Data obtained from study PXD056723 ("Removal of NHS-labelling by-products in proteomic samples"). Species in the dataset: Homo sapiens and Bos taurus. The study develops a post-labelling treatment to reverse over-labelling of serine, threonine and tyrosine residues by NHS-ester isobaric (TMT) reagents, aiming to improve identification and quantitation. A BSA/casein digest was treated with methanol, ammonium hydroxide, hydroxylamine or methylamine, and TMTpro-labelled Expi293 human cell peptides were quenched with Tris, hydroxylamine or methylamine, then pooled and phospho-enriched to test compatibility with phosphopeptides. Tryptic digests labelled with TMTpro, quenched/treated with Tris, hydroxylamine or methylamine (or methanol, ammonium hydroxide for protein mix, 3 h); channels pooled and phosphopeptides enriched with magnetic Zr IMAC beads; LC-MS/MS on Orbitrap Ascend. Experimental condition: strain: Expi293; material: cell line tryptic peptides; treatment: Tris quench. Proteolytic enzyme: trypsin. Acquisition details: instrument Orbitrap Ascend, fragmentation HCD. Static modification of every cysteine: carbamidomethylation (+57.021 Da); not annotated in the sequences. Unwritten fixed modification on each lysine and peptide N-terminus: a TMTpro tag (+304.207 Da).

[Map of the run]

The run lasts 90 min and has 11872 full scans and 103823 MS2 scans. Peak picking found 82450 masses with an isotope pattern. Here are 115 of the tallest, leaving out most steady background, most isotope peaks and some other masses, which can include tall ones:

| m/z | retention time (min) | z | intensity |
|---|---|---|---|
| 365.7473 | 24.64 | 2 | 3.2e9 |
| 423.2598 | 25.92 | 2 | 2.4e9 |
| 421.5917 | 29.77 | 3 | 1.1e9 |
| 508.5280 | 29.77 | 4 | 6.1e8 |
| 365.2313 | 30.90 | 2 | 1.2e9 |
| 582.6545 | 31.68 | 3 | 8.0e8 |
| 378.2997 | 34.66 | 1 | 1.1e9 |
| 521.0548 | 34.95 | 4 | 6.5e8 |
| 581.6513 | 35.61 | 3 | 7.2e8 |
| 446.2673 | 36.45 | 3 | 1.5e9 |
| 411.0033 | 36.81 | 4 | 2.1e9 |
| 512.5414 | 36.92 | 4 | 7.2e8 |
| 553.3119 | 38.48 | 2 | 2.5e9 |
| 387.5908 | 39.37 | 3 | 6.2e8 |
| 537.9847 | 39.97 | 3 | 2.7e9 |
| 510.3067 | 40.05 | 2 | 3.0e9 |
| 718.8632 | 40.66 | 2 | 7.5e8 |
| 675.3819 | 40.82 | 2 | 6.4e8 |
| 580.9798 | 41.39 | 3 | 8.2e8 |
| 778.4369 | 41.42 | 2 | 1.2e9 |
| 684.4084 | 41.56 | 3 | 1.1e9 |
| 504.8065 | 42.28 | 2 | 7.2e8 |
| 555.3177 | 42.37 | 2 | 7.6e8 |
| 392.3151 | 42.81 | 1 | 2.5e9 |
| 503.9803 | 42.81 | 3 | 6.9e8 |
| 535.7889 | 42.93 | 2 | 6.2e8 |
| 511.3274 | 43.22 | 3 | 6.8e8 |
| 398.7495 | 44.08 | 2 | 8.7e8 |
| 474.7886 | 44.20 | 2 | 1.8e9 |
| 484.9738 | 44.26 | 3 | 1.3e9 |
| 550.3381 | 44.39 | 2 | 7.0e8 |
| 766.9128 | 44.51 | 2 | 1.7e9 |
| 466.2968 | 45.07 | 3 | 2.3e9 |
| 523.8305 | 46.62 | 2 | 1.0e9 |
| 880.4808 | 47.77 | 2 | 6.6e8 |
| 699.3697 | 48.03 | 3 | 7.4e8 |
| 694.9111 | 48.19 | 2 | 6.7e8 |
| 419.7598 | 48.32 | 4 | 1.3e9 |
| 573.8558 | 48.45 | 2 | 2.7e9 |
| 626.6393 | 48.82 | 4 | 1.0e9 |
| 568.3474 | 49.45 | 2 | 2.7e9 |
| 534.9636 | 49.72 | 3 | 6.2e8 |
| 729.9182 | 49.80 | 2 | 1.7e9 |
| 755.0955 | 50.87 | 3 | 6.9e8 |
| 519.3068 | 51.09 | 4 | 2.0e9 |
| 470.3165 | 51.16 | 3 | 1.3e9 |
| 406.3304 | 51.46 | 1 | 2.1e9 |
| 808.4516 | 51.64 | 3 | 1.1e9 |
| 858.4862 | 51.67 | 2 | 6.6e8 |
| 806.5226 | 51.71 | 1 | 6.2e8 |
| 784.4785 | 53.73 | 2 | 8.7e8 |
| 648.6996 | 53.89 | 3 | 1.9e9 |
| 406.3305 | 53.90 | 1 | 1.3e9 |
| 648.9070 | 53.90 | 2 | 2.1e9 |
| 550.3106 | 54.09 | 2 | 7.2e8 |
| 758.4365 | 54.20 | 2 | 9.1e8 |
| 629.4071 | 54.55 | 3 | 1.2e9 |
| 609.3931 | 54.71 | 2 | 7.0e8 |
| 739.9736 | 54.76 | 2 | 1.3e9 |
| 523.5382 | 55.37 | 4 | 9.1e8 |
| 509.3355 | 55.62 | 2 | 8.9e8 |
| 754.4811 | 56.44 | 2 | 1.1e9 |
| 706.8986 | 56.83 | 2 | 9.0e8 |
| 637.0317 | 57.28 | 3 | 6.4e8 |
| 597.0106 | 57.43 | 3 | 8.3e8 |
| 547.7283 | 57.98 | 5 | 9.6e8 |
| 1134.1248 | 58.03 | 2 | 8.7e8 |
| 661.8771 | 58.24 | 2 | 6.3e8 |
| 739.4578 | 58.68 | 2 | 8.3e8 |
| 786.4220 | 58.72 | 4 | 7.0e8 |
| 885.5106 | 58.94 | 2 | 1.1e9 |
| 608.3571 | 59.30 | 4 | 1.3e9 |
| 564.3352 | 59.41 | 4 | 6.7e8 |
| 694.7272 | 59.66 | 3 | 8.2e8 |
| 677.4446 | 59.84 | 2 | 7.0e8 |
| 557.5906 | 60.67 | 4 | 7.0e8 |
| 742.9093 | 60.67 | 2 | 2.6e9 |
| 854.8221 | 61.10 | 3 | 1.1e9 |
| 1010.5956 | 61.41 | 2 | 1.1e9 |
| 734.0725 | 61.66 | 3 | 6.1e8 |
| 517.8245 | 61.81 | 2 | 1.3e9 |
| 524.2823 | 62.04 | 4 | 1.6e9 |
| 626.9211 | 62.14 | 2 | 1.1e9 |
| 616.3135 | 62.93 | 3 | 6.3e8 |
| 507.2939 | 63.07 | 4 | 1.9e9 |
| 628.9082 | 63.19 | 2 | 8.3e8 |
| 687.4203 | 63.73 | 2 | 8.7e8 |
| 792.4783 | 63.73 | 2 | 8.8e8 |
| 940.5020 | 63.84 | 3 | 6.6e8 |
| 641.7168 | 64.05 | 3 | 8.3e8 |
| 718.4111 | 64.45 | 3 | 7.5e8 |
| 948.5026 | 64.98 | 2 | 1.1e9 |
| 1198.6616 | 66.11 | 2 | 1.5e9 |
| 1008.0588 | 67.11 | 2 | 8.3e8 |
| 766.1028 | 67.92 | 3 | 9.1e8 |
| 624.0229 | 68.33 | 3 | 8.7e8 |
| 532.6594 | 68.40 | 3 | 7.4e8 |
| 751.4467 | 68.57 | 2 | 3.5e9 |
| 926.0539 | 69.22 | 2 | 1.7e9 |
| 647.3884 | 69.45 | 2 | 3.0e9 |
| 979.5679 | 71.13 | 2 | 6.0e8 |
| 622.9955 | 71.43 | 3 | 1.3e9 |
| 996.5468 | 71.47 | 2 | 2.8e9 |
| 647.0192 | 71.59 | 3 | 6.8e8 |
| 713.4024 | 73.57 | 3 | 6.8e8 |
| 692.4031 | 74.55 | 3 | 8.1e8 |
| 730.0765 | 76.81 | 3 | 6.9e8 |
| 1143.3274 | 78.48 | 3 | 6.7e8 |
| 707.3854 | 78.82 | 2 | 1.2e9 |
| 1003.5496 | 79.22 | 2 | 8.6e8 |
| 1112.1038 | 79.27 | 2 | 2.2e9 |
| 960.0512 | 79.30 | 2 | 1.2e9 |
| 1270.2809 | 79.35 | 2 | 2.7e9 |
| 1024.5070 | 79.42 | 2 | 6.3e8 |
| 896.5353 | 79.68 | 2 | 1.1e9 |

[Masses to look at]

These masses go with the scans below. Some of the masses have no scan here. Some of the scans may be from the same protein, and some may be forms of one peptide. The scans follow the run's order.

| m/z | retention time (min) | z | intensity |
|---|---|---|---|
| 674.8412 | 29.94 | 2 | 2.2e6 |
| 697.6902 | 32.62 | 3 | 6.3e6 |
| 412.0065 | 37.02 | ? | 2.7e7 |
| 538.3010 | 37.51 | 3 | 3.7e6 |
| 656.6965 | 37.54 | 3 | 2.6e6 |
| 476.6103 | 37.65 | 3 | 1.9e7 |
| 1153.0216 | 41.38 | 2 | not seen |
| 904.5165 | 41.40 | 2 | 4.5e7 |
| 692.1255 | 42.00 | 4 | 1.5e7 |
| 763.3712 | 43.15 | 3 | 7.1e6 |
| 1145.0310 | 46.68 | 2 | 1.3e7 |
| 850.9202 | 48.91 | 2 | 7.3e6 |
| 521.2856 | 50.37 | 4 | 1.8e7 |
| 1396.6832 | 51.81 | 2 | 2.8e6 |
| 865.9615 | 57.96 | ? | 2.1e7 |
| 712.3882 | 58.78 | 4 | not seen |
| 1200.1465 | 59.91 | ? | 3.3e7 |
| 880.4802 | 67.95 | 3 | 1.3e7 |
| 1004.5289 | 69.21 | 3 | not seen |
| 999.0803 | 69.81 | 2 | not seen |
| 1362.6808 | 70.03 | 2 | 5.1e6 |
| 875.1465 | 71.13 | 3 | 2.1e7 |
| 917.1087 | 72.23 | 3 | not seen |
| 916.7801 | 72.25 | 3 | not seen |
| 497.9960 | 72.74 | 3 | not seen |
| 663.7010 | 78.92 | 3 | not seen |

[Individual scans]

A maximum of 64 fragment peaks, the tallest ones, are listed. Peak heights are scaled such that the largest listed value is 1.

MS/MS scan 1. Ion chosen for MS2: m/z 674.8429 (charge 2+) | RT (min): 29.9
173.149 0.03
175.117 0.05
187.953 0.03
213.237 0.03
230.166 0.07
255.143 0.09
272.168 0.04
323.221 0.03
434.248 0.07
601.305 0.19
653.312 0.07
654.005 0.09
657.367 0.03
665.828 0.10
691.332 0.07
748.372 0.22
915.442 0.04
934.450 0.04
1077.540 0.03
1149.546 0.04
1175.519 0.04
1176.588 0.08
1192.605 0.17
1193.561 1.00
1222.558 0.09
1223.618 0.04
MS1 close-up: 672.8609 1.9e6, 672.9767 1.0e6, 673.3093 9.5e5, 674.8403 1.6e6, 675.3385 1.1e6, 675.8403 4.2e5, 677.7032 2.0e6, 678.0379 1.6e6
Marked peaks:
y(1): 175.117
y(2)-NH3: 255.143
y(2): 272.168
b(1): 434.248
y(5): 601.305
p-H2O 2+: 665.828
b(4): 748.372
Peptide call: EQGEPMTPR (almost certain, 99%)
Source protein: Pre-mRNA-splicing factor ATP-dependent RNA helicase PRP16 (DHX38, Q92620)

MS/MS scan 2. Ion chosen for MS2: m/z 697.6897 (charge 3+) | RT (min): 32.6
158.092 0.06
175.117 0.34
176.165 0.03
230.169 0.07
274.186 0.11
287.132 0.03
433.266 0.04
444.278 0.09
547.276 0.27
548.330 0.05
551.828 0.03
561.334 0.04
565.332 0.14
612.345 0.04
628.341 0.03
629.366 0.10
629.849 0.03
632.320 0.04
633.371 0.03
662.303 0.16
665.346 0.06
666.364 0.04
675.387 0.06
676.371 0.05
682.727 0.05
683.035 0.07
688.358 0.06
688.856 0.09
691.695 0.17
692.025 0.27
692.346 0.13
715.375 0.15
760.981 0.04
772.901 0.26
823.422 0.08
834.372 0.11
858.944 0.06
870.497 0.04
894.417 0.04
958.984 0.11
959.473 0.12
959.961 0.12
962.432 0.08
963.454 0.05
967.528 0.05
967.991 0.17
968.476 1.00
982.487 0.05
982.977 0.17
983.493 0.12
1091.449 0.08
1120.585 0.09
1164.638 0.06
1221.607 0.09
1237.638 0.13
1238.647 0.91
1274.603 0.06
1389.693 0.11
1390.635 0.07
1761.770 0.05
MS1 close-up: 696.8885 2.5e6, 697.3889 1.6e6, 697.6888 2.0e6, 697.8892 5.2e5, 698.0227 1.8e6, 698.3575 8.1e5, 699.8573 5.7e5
Marked peaks:
y(1)-NH3: 158.092
y(1): 175.117
y(2)-NH3: 287.132
b(5) 2+: 444.278
y(5): 547.276
b(7) 2+: 565.332
b(8) 2+: 629.366
y(6): 662.303
p-H2O 3+: 691.695
p-NH3 3+: 692.025
b(11) 2+: 772.901
b(12) 2+: 823.422
y(8): 834.372
b(13) 2+: 858.944
b(5)-NH3: 870.497
b(15) 2+: 958.984
y(9): 962.432
y(10): 1091.449
Peptide call: RLQGQLEQGDDTAAER (almost certain, 99%)
Source protein: ATP-binding cassette sub-family F member 1 (ABCF1, Q8NE71)

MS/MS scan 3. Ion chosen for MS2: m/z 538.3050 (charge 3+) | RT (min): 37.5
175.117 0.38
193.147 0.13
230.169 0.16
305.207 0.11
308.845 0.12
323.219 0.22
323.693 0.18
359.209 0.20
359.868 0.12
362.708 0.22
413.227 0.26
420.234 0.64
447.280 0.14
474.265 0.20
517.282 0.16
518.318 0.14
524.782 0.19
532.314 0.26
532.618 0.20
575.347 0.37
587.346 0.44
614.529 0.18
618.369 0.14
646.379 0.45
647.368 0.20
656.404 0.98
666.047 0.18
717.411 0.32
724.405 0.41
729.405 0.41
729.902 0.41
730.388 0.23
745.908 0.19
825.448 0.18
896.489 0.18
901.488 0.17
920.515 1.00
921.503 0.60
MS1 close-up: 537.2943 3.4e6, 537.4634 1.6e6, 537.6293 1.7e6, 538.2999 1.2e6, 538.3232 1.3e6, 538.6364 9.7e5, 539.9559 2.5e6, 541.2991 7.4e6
Marked peaks:
y(1): 175.117
y(6) 2+: 362.708
y(7) 2+: 413.227
b(2): 447.280
y(4): 474.265
b(3): 518.318
p-H2O 3+: 532.314
p-NH3 3+: 532.618
b(4): 575.347
y(5): 587.346
b(5): 646.379
b(6): 717.411
y(6): 724.405
y(7): 825.448
y(8): 896.489
Peptide call: AAAGAAATHLEVAR (almost certain, 99%)
Source protein: GPI-anchor transamidase component PIGS (PIGS, Q96S52)

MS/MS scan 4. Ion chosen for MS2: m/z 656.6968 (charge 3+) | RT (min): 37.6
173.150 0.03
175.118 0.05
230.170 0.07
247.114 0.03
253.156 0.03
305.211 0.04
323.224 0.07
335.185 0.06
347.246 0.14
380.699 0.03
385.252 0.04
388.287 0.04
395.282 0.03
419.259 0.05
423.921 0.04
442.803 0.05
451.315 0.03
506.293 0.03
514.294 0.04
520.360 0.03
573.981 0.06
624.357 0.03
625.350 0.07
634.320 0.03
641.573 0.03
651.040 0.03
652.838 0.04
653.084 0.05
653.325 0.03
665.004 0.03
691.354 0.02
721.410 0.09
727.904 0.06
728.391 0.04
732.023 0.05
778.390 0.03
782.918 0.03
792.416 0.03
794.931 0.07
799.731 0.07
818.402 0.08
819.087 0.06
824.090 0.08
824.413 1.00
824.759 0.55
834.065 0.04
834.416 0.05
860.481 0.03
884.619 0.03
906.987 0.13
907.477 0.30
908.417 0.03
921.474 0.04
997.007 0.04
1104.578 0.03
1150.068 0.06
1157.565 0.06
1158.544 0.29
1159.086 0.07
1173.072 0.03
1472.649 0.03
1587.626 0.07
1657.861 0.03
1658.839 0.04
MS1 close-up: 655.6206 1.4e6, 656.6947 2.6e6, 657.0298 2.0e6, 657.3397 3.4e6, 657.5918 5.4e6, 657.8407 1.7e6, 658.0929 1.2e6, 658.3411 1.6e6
Marked peaks:
y(1): 175.118
whole tag: 305.211
y(3): 385.252
y(4): 514.294
y(8) 2+: 624.357
b(4): 721.410
b(8) 2+: 727.904
b(9) 2+: 792.416
b(5)-H2O: 818.402
Peptide call: STVEDKADEPIR (highly likely, 90%)
Source protein: Rab proteins geranylgeranyltransferase component A 2 (CHML, P26374)

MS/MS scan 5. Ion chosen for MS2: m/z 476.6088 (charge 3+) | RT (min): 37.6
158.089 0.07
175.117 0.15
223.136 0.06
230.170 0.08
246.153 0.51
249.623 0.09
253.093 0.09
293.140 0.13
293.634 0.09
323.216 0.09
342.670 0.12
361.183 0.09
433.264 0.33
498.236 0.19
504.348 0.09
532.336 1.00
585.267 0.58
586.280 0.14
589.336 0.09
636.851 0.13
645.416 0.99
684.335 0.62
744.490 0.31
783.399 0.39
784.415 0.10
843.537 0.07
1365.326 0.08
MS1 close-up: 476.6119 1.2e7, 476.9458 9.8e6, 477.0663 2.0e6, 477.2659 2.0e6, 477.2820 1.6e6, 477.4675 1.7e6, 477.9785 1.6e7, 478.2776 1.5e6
Marked peaks:
y(1)-NH3: 158.089
y(1): 175.117
y(2): 246.153
y(4) 2+: 249.623
y(5) 2+: 293.140
y(6) 2+: 342.670
y(3): 361.183
b(2): 433.264
y(4): 498.236
a(3): 504.348
b(3): 532.336
y(5): 585.267
b(4): 645.416
y(6): 684.335
b(5): 744.490
y(7): 783.399
b(6): 843.537
Peptide call: GAVIVVSHDAR (almost certain, 99%)
Source protein: ATP-binding cassette sub-family F member 1 (ABCF1, Q8NE71)

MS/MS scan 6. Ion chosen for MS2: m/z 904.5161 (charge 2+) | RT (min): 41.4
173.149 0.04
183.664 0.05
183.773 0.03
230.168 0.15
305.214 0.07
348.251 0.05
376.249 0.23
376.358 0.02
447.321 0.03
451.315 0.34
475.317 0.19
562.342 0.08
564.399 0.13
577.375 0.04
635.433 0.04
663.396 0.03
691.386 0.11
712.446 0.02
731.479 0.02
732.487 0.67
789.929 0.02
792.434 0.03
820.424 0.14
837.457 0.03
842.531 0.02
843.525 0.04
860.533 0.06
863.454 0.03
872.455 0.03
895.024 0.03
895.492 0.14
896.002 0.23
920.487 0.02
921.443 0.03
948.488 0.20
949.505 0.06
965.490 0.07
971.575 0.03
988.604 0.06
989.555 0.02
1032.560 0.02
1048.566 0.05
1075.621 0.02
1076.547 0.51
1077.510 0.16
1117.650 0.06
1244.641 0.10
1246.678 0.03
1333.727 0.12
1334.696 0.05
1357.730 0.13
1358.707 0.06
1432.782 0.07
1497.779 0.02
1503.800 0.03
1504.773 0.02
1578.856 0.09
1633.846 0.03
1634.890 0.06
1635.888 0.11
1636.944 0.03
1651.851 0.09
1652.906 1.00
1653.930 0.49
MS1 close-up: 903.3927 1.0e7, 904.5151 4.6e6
Marked peaks:
whole tag: 305.214
a(1): 348.251
b(1): 376.249
a(2): 447.321
y(1): 451.315
b(2): 475.317
b(3): 562.342
y(2): 564.399
y(3): 635.433
a(4): 663.396
b(4): 691.386
y(4): 732.487
a(5): 792.434
b(5): 820.424
y(5)-NH3: 843.525
y(5): 860.533
p-NH3 2+: 896.002
a(6): 920.487
b(6): 948.488
y(6)-NH3: 971.575
y(6): 988.604
b(7): 1076.547
y(7): 1117.650
b(9): 1244.641
y(8): 1246.678
y(9): 1333.727
b(10): 1357.730
y(10): 1432.782
Peptide call: AVSEEQQPALK (almost certain, 99%)
Source protein: ATP-binding cassette sub-family F member 1 (ABCF1, Q8NE71)

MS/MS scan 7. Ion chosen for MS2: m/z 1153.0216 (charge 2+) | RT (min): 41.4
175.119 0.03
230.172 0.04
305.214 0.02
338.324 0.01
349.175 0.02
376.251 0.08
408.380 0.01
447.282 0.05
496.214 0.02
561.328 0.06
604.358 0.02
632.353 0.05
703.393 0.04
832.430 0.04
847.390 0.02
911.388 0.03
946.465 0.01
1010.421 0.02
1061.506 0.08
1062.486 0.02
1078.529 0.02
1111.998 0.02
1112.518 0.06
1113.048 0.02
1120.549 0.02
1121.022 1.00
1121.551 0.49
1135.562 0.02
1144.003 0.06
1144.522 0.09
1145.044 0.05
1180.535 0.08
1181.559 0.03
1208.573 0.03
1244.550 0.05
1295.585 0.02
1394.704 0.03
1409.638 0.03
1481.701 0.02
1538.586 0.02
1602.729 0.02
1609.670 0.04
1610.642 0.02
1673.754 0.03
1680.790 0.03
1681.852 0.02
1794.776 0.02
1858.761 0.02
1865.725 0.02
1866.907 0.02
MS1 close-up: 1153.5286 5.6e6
Marked peaks:
y(1): 175.119
whole tag: 305.214
y(3): 349.175
b(1): 376.251
b(2): 447.282
y(4): 496.214
b(3): 561.328
b(4): 632.353
b(5): 703.393
b(6): 832.430
y(8): 911.388
b(7): 946.465
b(8): 1061.506
p-CH4SO 2+: 1121.022
p-H2O 2+: 1144.003
p-NH3 2+: 1144.522
b(9): 1208.573
y(11): 1244.550
b(10): 1295.585
b(11): 1394.704
b(12): 1481.701
b(14): 1680.790
y(17)-CH4SO: 1794.776
y(17): 1858.761
Peptide call: AANAAENDFSVSQAEM(ox)SSR (almost certain, 99%)
Source protein: ATP-binding cassette sub-family F member 1 (ABCF1, Q8NE71)

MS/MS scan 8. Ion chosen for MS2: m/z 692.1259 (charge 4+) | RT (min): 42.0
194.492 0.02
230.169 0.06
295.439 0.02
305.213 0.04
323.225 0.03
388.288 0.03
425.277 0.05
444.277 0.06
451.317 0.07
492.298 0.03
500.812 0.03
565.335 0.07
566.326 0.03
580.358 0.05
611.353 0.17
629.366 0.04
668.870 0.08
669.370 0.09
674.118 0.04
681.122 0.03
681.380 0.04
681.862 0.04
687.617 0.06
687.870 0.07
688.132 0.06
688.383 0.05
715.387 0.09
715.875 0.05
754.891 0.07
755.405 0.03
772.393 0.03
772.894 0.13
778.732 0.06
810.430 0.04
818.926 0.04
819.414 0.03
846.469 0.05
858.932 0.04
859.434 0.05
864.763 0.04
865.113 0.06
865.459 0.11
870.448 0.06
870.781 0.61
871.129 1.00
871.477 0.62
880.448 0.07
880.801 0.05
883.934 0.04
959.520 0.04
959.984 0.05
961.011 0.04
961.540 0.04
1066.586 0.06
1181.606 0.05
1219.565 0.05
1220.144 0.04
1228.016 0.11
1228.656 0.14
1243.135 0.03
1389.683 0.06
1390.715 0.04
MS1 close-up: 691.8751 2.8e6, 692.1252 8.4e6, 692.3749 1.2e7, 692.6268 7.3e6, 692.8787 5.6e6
Relative to scan 2, this peptide measures about 674.43 Da heavier. The peaks in common include that scan's b(5) 2+, b(7) 2+, b(8) 2+, b(11) 2+ and b(13) 2+.
Marked peaks:
whole tag: 305.213
y(4) 2+: 425.277
b(5) 2+: 444.277
y(1): 451.317
b(6)-NH3 2+: 492.298
b(6) 2+: 500.812
b(7) 2+: 565.335
y(2): 580.358
y(8) 2+: 611.353
b(8) 2+: 629.366
y(9) 2+: 668.870
y(9) 2+ isotope: 669.370
p-H2O 4+: 687.617
p-NH3 4+: 687.870
b(10) 2+: 715.387
y(11) 2+: 754.891
b(18) 3+: 772.393
b(11) 2+: 772.894
y(12) 2+: 818.926
b(13) 2+: 858.932
b(13) 2+ isotope: 859.434
y(5)-NH3: 961.540
Peptide call: RLQGQLEQGDDTAAERLEK (almost certain, 99%)
Source protein: ATP-binding cassette sub-family F member 1 (ABCF1, Q8NE71)

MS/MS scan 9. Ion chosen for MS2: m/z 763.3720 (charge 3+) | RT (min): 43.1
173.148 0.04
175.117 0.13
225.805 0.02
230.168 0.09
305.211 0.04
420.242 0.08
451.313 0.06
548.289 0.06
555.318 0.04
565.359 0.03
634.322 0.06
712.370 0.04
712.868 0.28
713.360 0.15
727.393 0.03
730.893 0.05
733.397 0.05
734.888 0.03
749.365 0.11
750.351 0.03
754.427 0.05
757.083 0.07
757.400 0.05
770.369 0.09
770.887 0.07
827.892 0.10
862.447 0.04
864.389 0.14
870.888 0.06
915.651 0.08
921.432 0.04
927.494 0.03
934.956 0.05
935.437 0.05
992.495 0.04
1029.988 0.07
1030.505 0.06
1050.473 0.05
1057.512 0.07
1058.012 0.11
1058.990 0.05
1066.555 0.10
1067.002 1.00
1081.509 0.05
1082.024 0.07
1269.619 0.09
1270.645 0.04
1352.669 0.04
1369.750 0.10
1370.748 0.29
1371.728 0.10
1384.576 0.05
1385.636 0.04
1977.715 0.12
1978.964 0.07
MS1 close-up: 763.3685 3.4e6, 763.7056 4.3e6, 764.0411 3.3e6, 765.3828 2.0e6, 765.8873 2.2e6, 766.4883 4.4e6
Marked peaks:
y(1): 175.117
b(1): 420.242
y(4): 548.289
y(6) 2+: 555.318
y(9) 2+: 712.868
b(4): 749.365
y(11) 2+: 827.892
b(5): 864.389
y(13) 2+: 934.956
b(7): 1050.473
b(13) 2+: 1057.512
b(13) 2+ isotope: 1058.012
Peptide call: DVDDDGEEKELMER (almost certain, 99%)
Source protein: ATP-binding cassette sub-family F member 1 (ABCF1, Q8NE71)

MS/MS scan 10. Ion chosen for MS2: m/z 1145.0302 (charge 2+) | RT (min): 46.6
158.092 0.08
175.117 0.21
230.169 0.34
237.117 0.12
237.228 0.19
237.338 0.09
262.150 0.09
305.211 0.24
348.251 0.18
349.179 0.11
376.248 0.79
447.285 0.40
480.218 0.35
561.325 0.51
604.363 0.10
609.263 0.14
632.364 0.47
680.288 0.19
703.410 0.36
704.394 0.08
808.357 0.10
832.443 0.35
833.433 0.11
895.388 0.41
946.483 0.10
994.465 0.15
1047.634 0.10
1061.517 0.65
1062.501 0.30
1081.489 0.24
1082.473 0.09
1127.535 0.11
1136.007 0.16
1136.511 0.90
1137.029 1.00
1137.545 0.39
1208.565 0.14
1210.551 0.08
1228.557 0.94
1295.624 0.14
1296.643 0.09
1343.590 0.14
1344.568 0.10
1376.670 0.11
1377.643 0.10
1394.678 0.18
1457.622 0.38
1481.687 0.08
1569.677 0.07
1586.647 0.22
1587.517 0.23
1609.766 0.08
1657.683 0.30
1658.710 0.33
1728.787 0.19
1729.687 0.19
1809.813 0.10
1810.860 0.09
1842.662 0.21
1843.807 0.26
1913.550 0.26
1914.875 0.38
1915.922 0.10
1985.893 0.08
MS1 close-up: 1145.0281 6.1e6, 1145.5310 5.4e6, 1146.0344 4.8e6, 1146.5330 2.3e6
Compared with scan 7, the neutral mass is about 15.98 Da lighter. Shared peaks include scan 7's b(6), b(7), b(8), b(9), b(11), b(12), y(1) and y(3). Shifted by that mass: that scan's y(4) to 480.218, y(8) to 895.388, y(11) to 1228.557.
Marked peaks:
y(1)-NH3: 158.092
y(1): 175.117
y(2): 262.150
whole tag: 305.211
a(1): 348.251
y(3): 349.179
b(1): 376.248
b(2): 447.285
y(4): 480.218
b(3): 561.325
y(5): 609.263
b(4): 632.364
y(6): 680.288
b(5): 703.410
y(7): 808.357
b(6): 832.443
y(8): 895.388
b(7): 946.483
y(9): 994.465
b(8): 1061.517
y(10): 1081.489
p-H2O 2+: 1136.007
p-NH3 2+: 1136.511
b(9): 1208.565
y(11)-H2O: 1210.551
y(11): 1228.557
b(10): 1295.624
y(12): 1343.590
b(11)-H2O: 1376.670
b(11)-NH3: 1377.643
b(11): 1394.678
y(13): 1457.622
b(12): 1481.687
y(14): 1586.647
b(13): 1609.766
y(15): 1657.683
b(15): 1809.813
Peptide call: AANAAENDFSVSQAEMSSR (almost certain, 99%)
Source protein: ATP-binding cassette sub-family F member 1 (ABCF1, Q8NE71)

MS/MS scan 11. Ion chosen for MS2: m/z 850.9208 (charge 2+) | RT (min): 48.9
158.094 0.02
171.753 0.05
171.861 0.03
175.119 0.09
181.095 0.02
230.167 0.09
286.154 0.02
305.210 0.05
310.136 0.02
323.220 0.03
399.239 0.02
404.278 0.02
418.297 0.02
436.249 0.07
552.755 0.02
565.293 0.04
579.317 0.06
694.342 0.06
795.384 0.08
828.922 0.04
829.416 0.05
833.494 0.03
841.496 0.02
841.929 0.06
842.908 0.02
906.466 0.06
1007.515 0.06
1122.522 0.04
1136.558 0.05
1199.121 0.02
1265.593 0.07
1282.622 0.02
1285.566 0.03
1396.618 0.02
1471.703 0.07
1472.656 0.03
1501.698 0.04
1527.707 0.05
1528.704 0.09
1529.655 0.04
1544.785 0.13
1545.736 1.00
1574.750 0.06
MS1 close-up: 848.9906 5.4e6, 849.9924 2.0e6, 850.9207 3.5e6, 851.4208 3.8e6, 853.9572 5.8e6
Marked peaks:
y(1)-NH3: 158.094
y(1): 175.119
y(2)-NH3: 286.154
y(3)-NH3: 399.239
b(1): 436.249
b(2): 565.293
y(4): 579.317
b(3): 694.342
b(4): 795.384
p-H2O 2+: 841.929
y(7): 906.466
y(8): 1007.515
b(7): 1122.522
y(9): 1136.558
y(10): 1265.593
Peptide call: MEETPTEYLQR (almost certain, 99%)
Source protein: ATP-binding cassette sub-family F member 1 (ABCF1, Q8NE71)

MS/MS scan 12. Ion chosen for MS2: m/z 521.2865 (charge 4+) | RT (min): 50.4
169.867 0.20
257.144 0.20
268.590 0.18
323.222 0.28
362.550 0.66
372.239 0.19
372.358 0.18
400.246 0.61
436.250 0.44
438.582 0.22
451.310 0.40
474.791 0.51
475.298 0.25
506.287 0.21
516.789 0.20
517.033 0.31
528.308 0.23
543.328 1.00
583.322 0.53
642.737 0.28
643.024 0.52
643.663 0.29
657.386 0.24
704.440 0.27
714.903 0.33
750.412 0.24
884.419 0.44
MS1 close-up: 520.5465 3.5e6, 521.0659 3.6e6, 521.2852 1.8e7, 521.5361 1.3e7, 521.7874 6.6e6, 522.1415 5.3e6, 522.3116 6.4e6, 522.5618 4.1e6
Marked peaks:
y(6) 3+: 362.550
y(7) 3+: 400.246
b(1): 436.250
y(5) 2+: 474.791
p-H2O 4+: 516.789
p-NH3 4+: 517.033
y(6) 2+: 543.328
b(2): 583.322
y(8) 2+: 657.386
y(3)-NH3: 704.440
y(9) 2+: 714.903
y(10) 2+: 750.412
b(5): 884.419
Peptide call: MFADDLHNLNKR (almost certain, 99%)
Source protein: Large ribosomal subunit protein mL51 (MRPL51, Q4U2R6)

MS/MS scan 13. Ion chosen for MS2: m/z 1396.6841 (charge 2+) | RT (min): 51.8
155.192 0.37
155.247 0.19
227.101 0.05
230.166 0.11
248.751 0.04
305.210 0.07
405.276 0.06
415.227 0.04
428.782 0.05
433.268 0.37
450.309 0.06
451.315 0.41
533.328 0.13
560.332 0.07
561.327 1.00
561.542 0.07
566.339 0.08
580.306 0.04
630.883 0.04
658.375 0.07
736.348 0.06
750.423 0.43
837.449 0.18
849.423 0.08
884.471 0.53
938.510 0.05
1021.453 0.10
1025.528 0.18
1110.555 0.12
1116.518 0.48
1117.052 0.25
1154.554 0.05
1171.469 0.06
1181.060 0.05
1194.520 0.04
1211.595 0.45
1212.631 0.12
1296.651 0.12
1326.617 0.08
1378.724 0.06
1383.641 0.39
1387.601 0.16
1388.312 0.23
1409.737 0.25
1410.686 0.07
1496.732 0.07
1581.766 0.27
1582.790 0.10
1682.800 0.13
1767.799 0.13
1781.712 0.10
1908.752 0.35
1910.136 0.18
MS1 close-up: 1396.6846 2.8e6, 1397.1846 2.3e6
Marked peaks:
PE internal: 227.101
whole tag: 305.210
a(1): 405.276
b(1): 433.268
y(1): 451.315
a(2): 533.328
b(2): 561.327
y(2): 566.339
b(3): 658.375
y(4): 750.423
y(5): 837.449
b(5): 884.471
y(6): 938.510
y(7): 1025.528
b(7): 1110.555
y(18) 2+: 1116.518
y(8): 1154.554
y(9): 1211.595
b(8): 1296.651
y(10): 1326.617
y(11): 1383.641
b(9): 1409.737
y(12): 1496.732
b(11): 1581.766
y(13): 1682.800
b(13): 1767.799
Peptide call: QQPPEPEWIGDGESTSPSDK (almost certain, 99%)
Source protein: ATP-binding cassette sub-family F member 1 (ABCF1, Q8NE71)

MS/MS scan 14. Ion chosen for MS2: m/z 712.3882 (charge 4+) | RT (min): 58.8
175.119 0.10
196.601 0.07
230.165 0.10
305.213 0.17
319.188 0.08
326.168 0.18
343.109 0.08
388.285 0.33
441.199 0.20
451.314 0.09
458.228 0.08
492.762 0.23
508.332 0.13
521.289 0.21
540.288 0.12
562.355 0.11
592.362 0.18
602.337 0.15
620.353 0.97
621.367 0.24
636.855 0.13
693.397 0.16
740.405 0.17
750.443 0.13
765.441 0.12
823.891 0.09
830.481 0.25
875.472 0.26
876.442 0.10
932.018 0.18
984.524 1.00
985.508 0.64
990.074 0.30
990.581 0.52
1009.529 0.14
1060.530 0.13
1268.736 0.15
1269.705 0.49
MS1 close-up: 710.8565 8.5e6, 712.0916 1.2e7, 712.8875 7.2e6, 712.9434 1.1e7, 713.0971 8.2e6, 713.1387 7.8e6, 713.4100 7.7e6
Marked peaks:
y(1): 175.119
whole tag: 305.213
PLD internal: 326.168
PLDD internal: 441.199
y(8) 2+: 492.762
b(2): 521.289
y(4): 540.288
a(3): 592.362
b(3)-H2O: 602.337
b(3): 620.353
y(6): 740.405
b(5): 830.481
b(10) 2+: 875.472
b(11) 2+: 932.018
y(8): 984.524
b(7): 1060.530
Peptide call: ESVPLDDQEKLPFTVVHER (almost certain, 99%)
Source protein: GPI-anchor transamidase component PIGS (PIGS, Q96S52)

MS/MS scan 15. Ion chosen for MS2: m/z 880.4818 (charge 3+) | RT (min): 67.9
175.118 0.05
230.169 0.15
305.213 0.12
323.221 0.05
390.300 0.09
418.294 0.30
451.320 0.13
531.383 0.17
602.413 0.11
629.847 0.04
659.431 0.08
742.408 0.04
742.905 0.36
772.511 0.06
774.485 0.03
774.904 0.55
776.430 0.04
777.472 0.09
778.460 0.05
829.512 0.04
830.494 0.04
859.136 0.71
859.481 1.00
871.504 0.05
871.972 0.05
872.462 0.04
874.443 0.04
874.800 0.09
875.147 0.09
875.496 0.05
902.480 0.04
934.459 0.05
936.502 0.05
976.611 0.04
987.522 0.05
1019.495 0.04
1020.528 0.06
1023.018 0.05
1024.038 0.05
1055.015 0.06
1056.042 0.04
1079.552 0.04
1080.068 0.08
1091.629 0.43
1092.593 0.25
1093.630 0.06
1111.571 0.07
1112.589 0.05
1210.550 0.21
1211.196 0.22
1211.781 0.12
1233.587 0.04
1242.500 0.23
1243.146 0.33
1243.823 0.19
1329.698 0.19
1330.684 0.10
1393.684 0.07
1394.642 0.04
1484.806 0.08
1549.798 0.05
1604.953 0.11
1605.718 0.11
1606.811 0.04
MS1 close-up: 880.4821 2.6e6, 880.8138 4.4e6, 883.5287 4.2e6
Marked peaks:
whole tag: 305.213
a(1): 390.300
b(1): 418.294
y(1): 451.320
b(2): 531.383
b(3): 602.413
b(4): 659.431
y(10)-CH4SO 2+: 742.905
b(5): 772.511
y(10) 2+: 774.904
y(4): 777.472
p-NH3 3+: 874.800
y(13) 2+: 934.459
b(7): 976.611
y(16) 2+: 1055.015
b(8): 1091.629
y(17) 2+: 1111.571
y(10)-CH4SO: 1484.806
Peptide call: ILAGLGFDPEM(ox)QNRPTQK (almost certain, 99%)
Source protein: ATP-binding cassette sub-family F member 1 (ABCF1, Q8NE71)

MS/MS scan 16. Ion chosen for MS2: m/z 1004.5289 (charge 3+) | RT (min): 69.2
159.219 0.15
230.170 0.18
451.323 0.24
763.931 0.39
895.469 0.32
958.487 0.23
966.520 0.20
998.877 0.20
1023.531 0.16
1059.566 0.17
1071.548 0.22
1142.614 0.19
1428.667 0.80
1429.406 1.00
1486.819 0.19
Marked peaks:
y(1): 451.323
y(8) 2+: 763.931
y(5): 895.469
b(5): 958.487
y(6): 966.520
p-NH3 3+: 998.877
b(6): 1071.548
b(7): 1142.614
Peptide call: TFFEELAVEDKQAGEEEK (highly likely, 90%)
Source protein: ATP-binding cassette sub-family F member 1 (ABCF1, Q8NE71)

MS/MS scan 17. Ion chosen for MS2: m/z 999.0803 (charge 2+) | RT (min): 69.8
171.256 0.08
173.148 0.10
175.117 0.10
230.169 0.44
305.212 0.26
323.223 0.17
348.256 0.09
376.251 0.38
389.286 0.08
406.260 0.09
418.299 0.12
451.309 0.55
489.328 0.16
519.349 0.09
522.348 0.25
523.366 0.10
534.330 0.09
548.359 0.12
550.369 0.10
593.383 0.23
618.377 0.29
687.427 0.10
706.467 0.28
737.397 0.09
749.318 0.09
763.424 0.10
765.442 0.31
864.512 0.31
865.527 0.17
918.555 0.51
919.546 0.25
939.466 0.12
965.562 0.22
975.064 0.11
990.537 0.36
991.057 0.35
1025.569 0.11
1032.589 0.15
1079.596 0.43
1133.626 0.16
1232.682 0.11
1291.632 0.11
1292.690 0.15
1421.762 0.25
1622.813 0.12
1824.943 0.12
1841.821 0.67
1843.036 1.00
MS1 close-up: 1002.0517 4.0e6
Marked peaks:
whole tag: 305.212
a(1): 348.256
b(1): 376.251
y(1): 451.309
b(2): 489.328
y(2): 522.348
y(3): 593.383
b(3): 618.377
y(4): 706.467
b(4): 765.442
b(5): 864.512
y(6): 918.555
b(6): 965.562
y(7): 1032.589
b(7): 1079.596
y(8): 1133.626
y(9): 1232.682
Peptide call: ALEFVTNPDIAAK (highly likely, 90%)
Source protein: Small subunit processome component 20 homolog (UTP20, O75691)

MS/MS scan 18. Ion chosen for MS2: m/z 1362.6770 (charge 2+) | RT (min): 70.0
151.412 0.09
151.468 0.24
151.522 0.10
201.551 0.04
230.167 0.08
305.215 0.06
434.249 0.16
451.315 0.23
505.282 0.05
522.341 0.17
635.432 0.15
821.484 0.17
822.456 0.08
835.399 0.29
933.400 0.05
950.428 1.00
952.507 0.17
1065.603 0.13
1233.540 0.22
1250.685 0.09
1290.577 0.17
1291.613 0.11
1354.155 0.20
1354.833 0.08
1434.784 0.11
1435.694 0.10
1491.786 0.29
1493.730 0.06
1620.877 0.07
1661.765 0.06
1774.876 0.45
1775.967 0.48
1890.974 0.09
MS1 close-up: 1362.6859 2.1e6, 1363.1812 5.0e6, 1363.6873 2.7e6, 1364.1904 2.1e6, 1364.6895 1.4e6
Marked peaks:
b(1): 434.249
y(1): 451.315
b(2): 505.282
y(3): 635.432
y(5): 821.484
b(5): 835.399
b(6)-NH3: 933.400
b(6): 950.428
y(7): 1065.603
b(8): 1233.540
y(9): 1250.685
b(9): 1290.577
p-NH3 2+: 1354.155
y(11): 1434.784
y(12): 1491.786
Peptide call: EATNDDPWGPSGQLMGEIAK (highly likely, 90%)
Source protein: Clathrin interactor 1 (CLINT1, Q14677)

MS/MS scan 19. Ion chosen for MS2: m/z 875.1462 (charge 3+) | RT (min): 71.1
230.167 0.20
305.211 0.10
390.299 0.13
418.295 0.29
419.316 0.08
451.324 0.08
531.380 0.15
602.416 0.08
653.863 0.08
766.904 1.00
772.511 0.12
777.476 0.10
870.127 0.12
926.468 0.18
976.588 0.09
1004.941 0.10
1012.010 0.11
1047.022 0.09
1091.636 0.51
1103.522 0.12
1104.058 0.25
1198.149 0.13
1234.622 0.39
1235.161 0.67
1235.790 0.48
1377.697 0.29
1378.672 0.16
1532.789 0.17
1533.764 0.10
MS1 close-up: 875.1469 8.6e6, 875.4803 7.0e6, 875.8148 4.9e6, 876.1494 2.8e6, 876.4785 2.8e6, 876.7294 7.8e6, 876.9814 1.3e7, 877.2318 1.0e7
Against scan 15, this peptide measures about 16.01 Da lighter. Shared peaks include scan 15's b(1), b(2), b(3), b(5), b(8), y(1) and y(4). Moved by the same mass, divided by the ion's charge: scan 15's y(10) 2+ to 766.904, y(13) 2+ to 926.468, y(16) 2+ to 1047.022.
Marked peaks:
whole tag: 305.211
a(1): 390.299
b(1): 418.295
y(1): 451.324
b(2): 531.380
b(3): 602.416
y(8) 2+: 653.863
y(10) 2+: 766.904
b(5): 772.511
y(4): 777.476
y(13) 2+: 926.468
y(16) 2+: 1047.022
b(8): 1091.636
y(10): 1532.789
Peptide call: ILAGLGFDPEMQNRPTQK (highly likely, 90%)
Source protein: ATP-binding cassette sub-family F member 1 (ABCF1, Q8NE71)

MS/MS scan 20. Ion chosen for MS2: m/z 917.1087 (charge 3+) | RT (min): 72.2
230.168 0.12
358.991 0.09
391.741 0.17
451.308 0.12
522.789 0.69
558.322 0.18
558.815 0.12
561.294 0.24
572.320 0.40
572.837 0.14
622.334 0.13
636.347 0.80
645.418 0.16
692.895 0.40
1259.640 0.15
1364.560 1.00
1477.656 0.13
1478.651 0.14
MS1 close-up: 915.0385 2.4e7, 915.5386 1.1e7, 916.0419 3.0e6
Marked peaks:
b(4) 2+: 391.741
b(6) 2+: 522.789
y(5): 561.294
b(7) 2+: 572.320
b(8) 2+: 636.347
b(3): 645.418
b(9) 2+: 692.895
y(12): 1364.560
y(13): 1477.656
y(13) isotope: 1478.651
Peptide call: ILNHFDVQLPESMEDDGLSER with an M+1 precursor (highly likely, 90%)
Source protein: Small subunit processome component 20 homolog (UTP20, O75691)

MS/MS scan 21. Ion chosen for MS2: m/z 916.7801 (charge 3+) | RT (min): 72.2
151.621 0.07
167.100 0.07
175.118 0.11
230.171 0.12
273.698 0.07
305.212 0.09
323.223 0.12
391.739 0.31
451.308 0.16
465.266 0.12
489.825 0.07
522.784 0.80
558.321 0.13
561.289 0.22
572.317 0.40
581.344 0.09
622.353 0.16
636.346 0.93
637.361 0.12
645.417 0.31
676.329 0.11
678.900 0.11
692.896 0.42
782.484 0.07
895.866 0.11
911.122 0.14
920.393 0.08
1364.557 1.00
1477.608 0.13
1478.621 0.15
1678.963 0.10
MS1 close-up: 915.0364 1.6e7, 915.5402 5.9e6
Marked peaks:
y(1): 175.118
whole tag: 305.212
b(4) 2+: 391.739
b(6) 2+: 522.784
y(5): 561.289
b(7) 2+: 572.317
b(8) 2+: 636.346
b(3): 645.417
y(6): 676.329
b(9) 2+: 692.896
b(4): 782.484
p-NH3 3+: 911.122
y(8): 920.393
y(12): 1364.557
y(13): 1477.608
y(13) isotope: 1478.621
Peptide call: ILNHFDVQLPESMEDDGLSER (almost certain, 99%)
Source protein: Small subunit processome component 20 homolog (UTP20, O75691)

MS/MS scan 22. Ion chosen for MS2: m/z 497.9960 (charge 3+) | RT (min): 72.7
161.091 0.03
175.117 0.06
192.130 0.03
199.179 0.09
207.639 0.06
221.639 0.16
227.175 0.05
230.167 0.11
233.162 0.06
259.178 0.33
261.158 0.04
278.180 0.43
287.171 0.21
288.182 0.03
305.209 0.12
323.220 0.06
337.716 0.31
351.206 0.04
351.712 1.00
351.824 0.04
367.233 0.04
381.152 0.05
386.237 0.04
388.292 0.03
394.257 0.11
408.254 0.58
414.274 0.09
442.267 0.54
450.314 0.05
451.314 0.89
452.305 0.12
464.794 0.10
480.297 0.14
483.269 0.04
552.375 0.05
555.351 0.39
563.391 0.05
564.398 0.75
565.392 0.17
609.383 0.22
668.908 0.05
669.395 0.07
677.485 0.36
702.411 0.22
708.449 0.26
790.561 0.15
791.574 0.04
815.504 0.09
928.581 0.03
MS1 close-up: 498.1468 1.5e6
Marked peaks:
LL-CO internal: 199.179
b(1) 2+: 221.639
LL internal: 227.175
LF-CO internal: 233.162
LF internal: 261.158
b(2) 2+: 278.180
whole tag: 305.209
b(3) 2+: 351.712
b(4) 2+: 408.254
a(1): 414.274
b(1): 442.267
y(1): 451.314
b(5) 2+: 464.794
b(2): 555.351
y(2): 564.398
y(3): 677.485
b(3): 702.411
y(4): 790.561
b(4): 815.504
b(5): 928.581
Peptide call: HLFLLLK (more likely than not, 80%); HLFILLK (less likely, 15%)
The I/L forms fit the peaks equally well.
Source protein: Small subunit processome component 20 homolog (UTP20, O75691)

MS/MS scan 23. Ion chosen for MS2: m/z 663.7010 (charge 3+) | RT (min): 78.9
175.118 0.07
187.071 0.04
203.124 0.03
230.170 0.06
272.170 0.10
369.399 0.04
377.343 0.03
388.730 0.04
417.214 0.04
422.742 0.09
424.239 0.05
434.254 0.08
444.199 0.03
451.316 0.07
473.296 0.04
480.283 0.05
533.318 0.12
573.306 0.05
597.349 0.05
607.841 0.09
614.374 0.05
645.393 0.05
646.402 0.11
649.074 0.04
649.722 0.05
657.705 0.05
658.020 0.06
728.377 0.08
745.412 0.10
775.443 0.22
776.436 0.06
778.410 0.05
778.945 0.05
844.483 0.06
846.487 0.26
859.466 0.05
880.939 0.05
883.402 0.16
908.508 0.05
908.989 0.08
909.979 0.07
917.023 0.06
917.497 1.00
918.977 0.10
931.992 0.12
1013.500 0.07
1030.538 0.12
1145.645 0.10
Marked peaks:
y(1): 175.118
GE internal: 187.071
y(2): 272.170
VMVS internal: 417.214
y(7) 2+: 422.742
b(1): 434.254
b(2): 533.318
y(5)-NH3: 597.349
y(11) 2+: 607.841
y(5): 614.374
b(3): 646.402
p-H2O 3+: 657.705
p-NH3 3+: 658.020
y(6)-NH3: 728.377
y(6): 745.412
b(4): 775.443
y(7): 844.483
b(5): 846.487
b(13) 2+: 859.466
y(9)-NH3: 1013.500
y(9): 1030.538
b(8): 1145.645
Peptide call: EVLEALGEVMVSRPR (almost certain, 99%)
Source protein: ATP-binding cassette sub-family F member 1 (ABCF1, Q8NE71)

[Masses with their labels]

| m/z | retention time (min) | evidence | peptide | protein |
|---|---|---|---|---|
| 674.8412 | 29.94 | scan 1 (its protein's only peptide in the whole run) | EQGEPMTPR | DHX38 (rests on one peptide) |
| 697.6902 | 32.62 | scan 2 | RLQGQLEQGDDTAAER | ABCF1 |
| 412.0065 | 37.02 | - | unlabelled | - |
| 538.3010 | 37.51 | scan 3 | AAAGAAATHLEVAR | PIGS |
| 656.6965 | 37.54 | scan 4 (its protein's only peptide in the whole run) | STVEDKADEPIR | CHML (rests on one peptide) |
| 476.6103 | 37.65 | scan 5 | GAVIVVSHDAR | ABCF1 |
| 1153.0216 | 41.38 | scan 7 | AANAAENDFSVSQAEM(ox)SSR | ABCF1 |
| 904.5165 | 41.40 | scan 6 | AVSEEQQPALK | ABCF1 |
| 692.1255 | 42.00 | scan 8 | RLQGQLEQGDDTAAERLEK | ABCF1 |
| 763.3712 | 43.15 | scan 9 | DVDDDGEEKELMER | ABCF1 |
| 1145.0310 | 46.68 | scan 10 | AANAAENDFSVSQAEMSSR | ABCF1 |
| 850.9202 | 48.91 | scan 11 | MEETPTEYLQR | ABCF1 |
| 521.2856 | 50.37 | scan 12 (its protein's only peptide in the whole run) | MFADDLHNLNKR | MRPL51 (rests on one peptide) |
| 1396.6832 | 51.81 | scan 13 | QQPPEPEWIGDGESTSPSDK | ABCF1 |
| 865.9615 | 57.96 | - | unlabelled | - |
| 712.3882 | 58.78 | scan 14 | ESVPLDDQEKLPFTVVHER | PIGS |
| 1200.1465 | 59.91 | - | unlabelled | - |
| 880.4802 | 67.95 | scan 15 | ILAGLGFDPEM(ox)QNRPTQK | ABCF1 |
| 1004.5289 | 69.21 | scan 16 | TFFEELAVEDKQAGEEEK | ABCF1 |
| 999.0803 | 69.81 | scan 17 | ALEFVTNPDIAAK | UTP20 |
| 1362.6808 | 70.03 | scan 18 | EATNDDPWGPSGQLMGEIAK | CLINT1 |
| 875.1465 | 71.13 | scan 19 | ILAGLGFDPEMQNRPTQK | ABCF1 |
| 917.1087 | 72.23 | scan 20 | ILNHFDVQLPESMEDDGLSER with an M+1 precursor | UTP20 |
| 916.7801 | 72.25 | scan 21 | ILNHFDVQLPESMEDDGLSER | UTP20 |
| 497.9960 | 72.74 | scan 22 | HLFLLLK (I or L uncertain) | UTP20 |
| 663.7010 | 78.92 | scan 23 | EVLEALGEVMVSRPR | ABCF1 |

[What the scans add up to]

- Scans 2, 5, 6, 7, 8, 9, 10, 11, 13, 15, 16, 19 and 23: 11 peptides of ATP-binding cassette sub-family F member 1 (ABCF1, Q8NE71). These scans cover residues 7-26, 40-57, 87-100, 164-174, 276-294, 396-414, 434-451, 703-713, 790-800 and 830-844 of its 845 residues.
- Scans 3 and 14: 2 peptides of GPI-anchor transamidase component PIGS (PIGS, Q96S52). These scans cover residues 2-15 and 72-90 of its 555 residues.
- Scans 17, 20, 21 and 22: 3 peptides of Small subunit processome component 20 homolog (UTP20, O75691). These scans cover residues 652-672, 2158-2164 and 2732-2744 of its 2785 residues.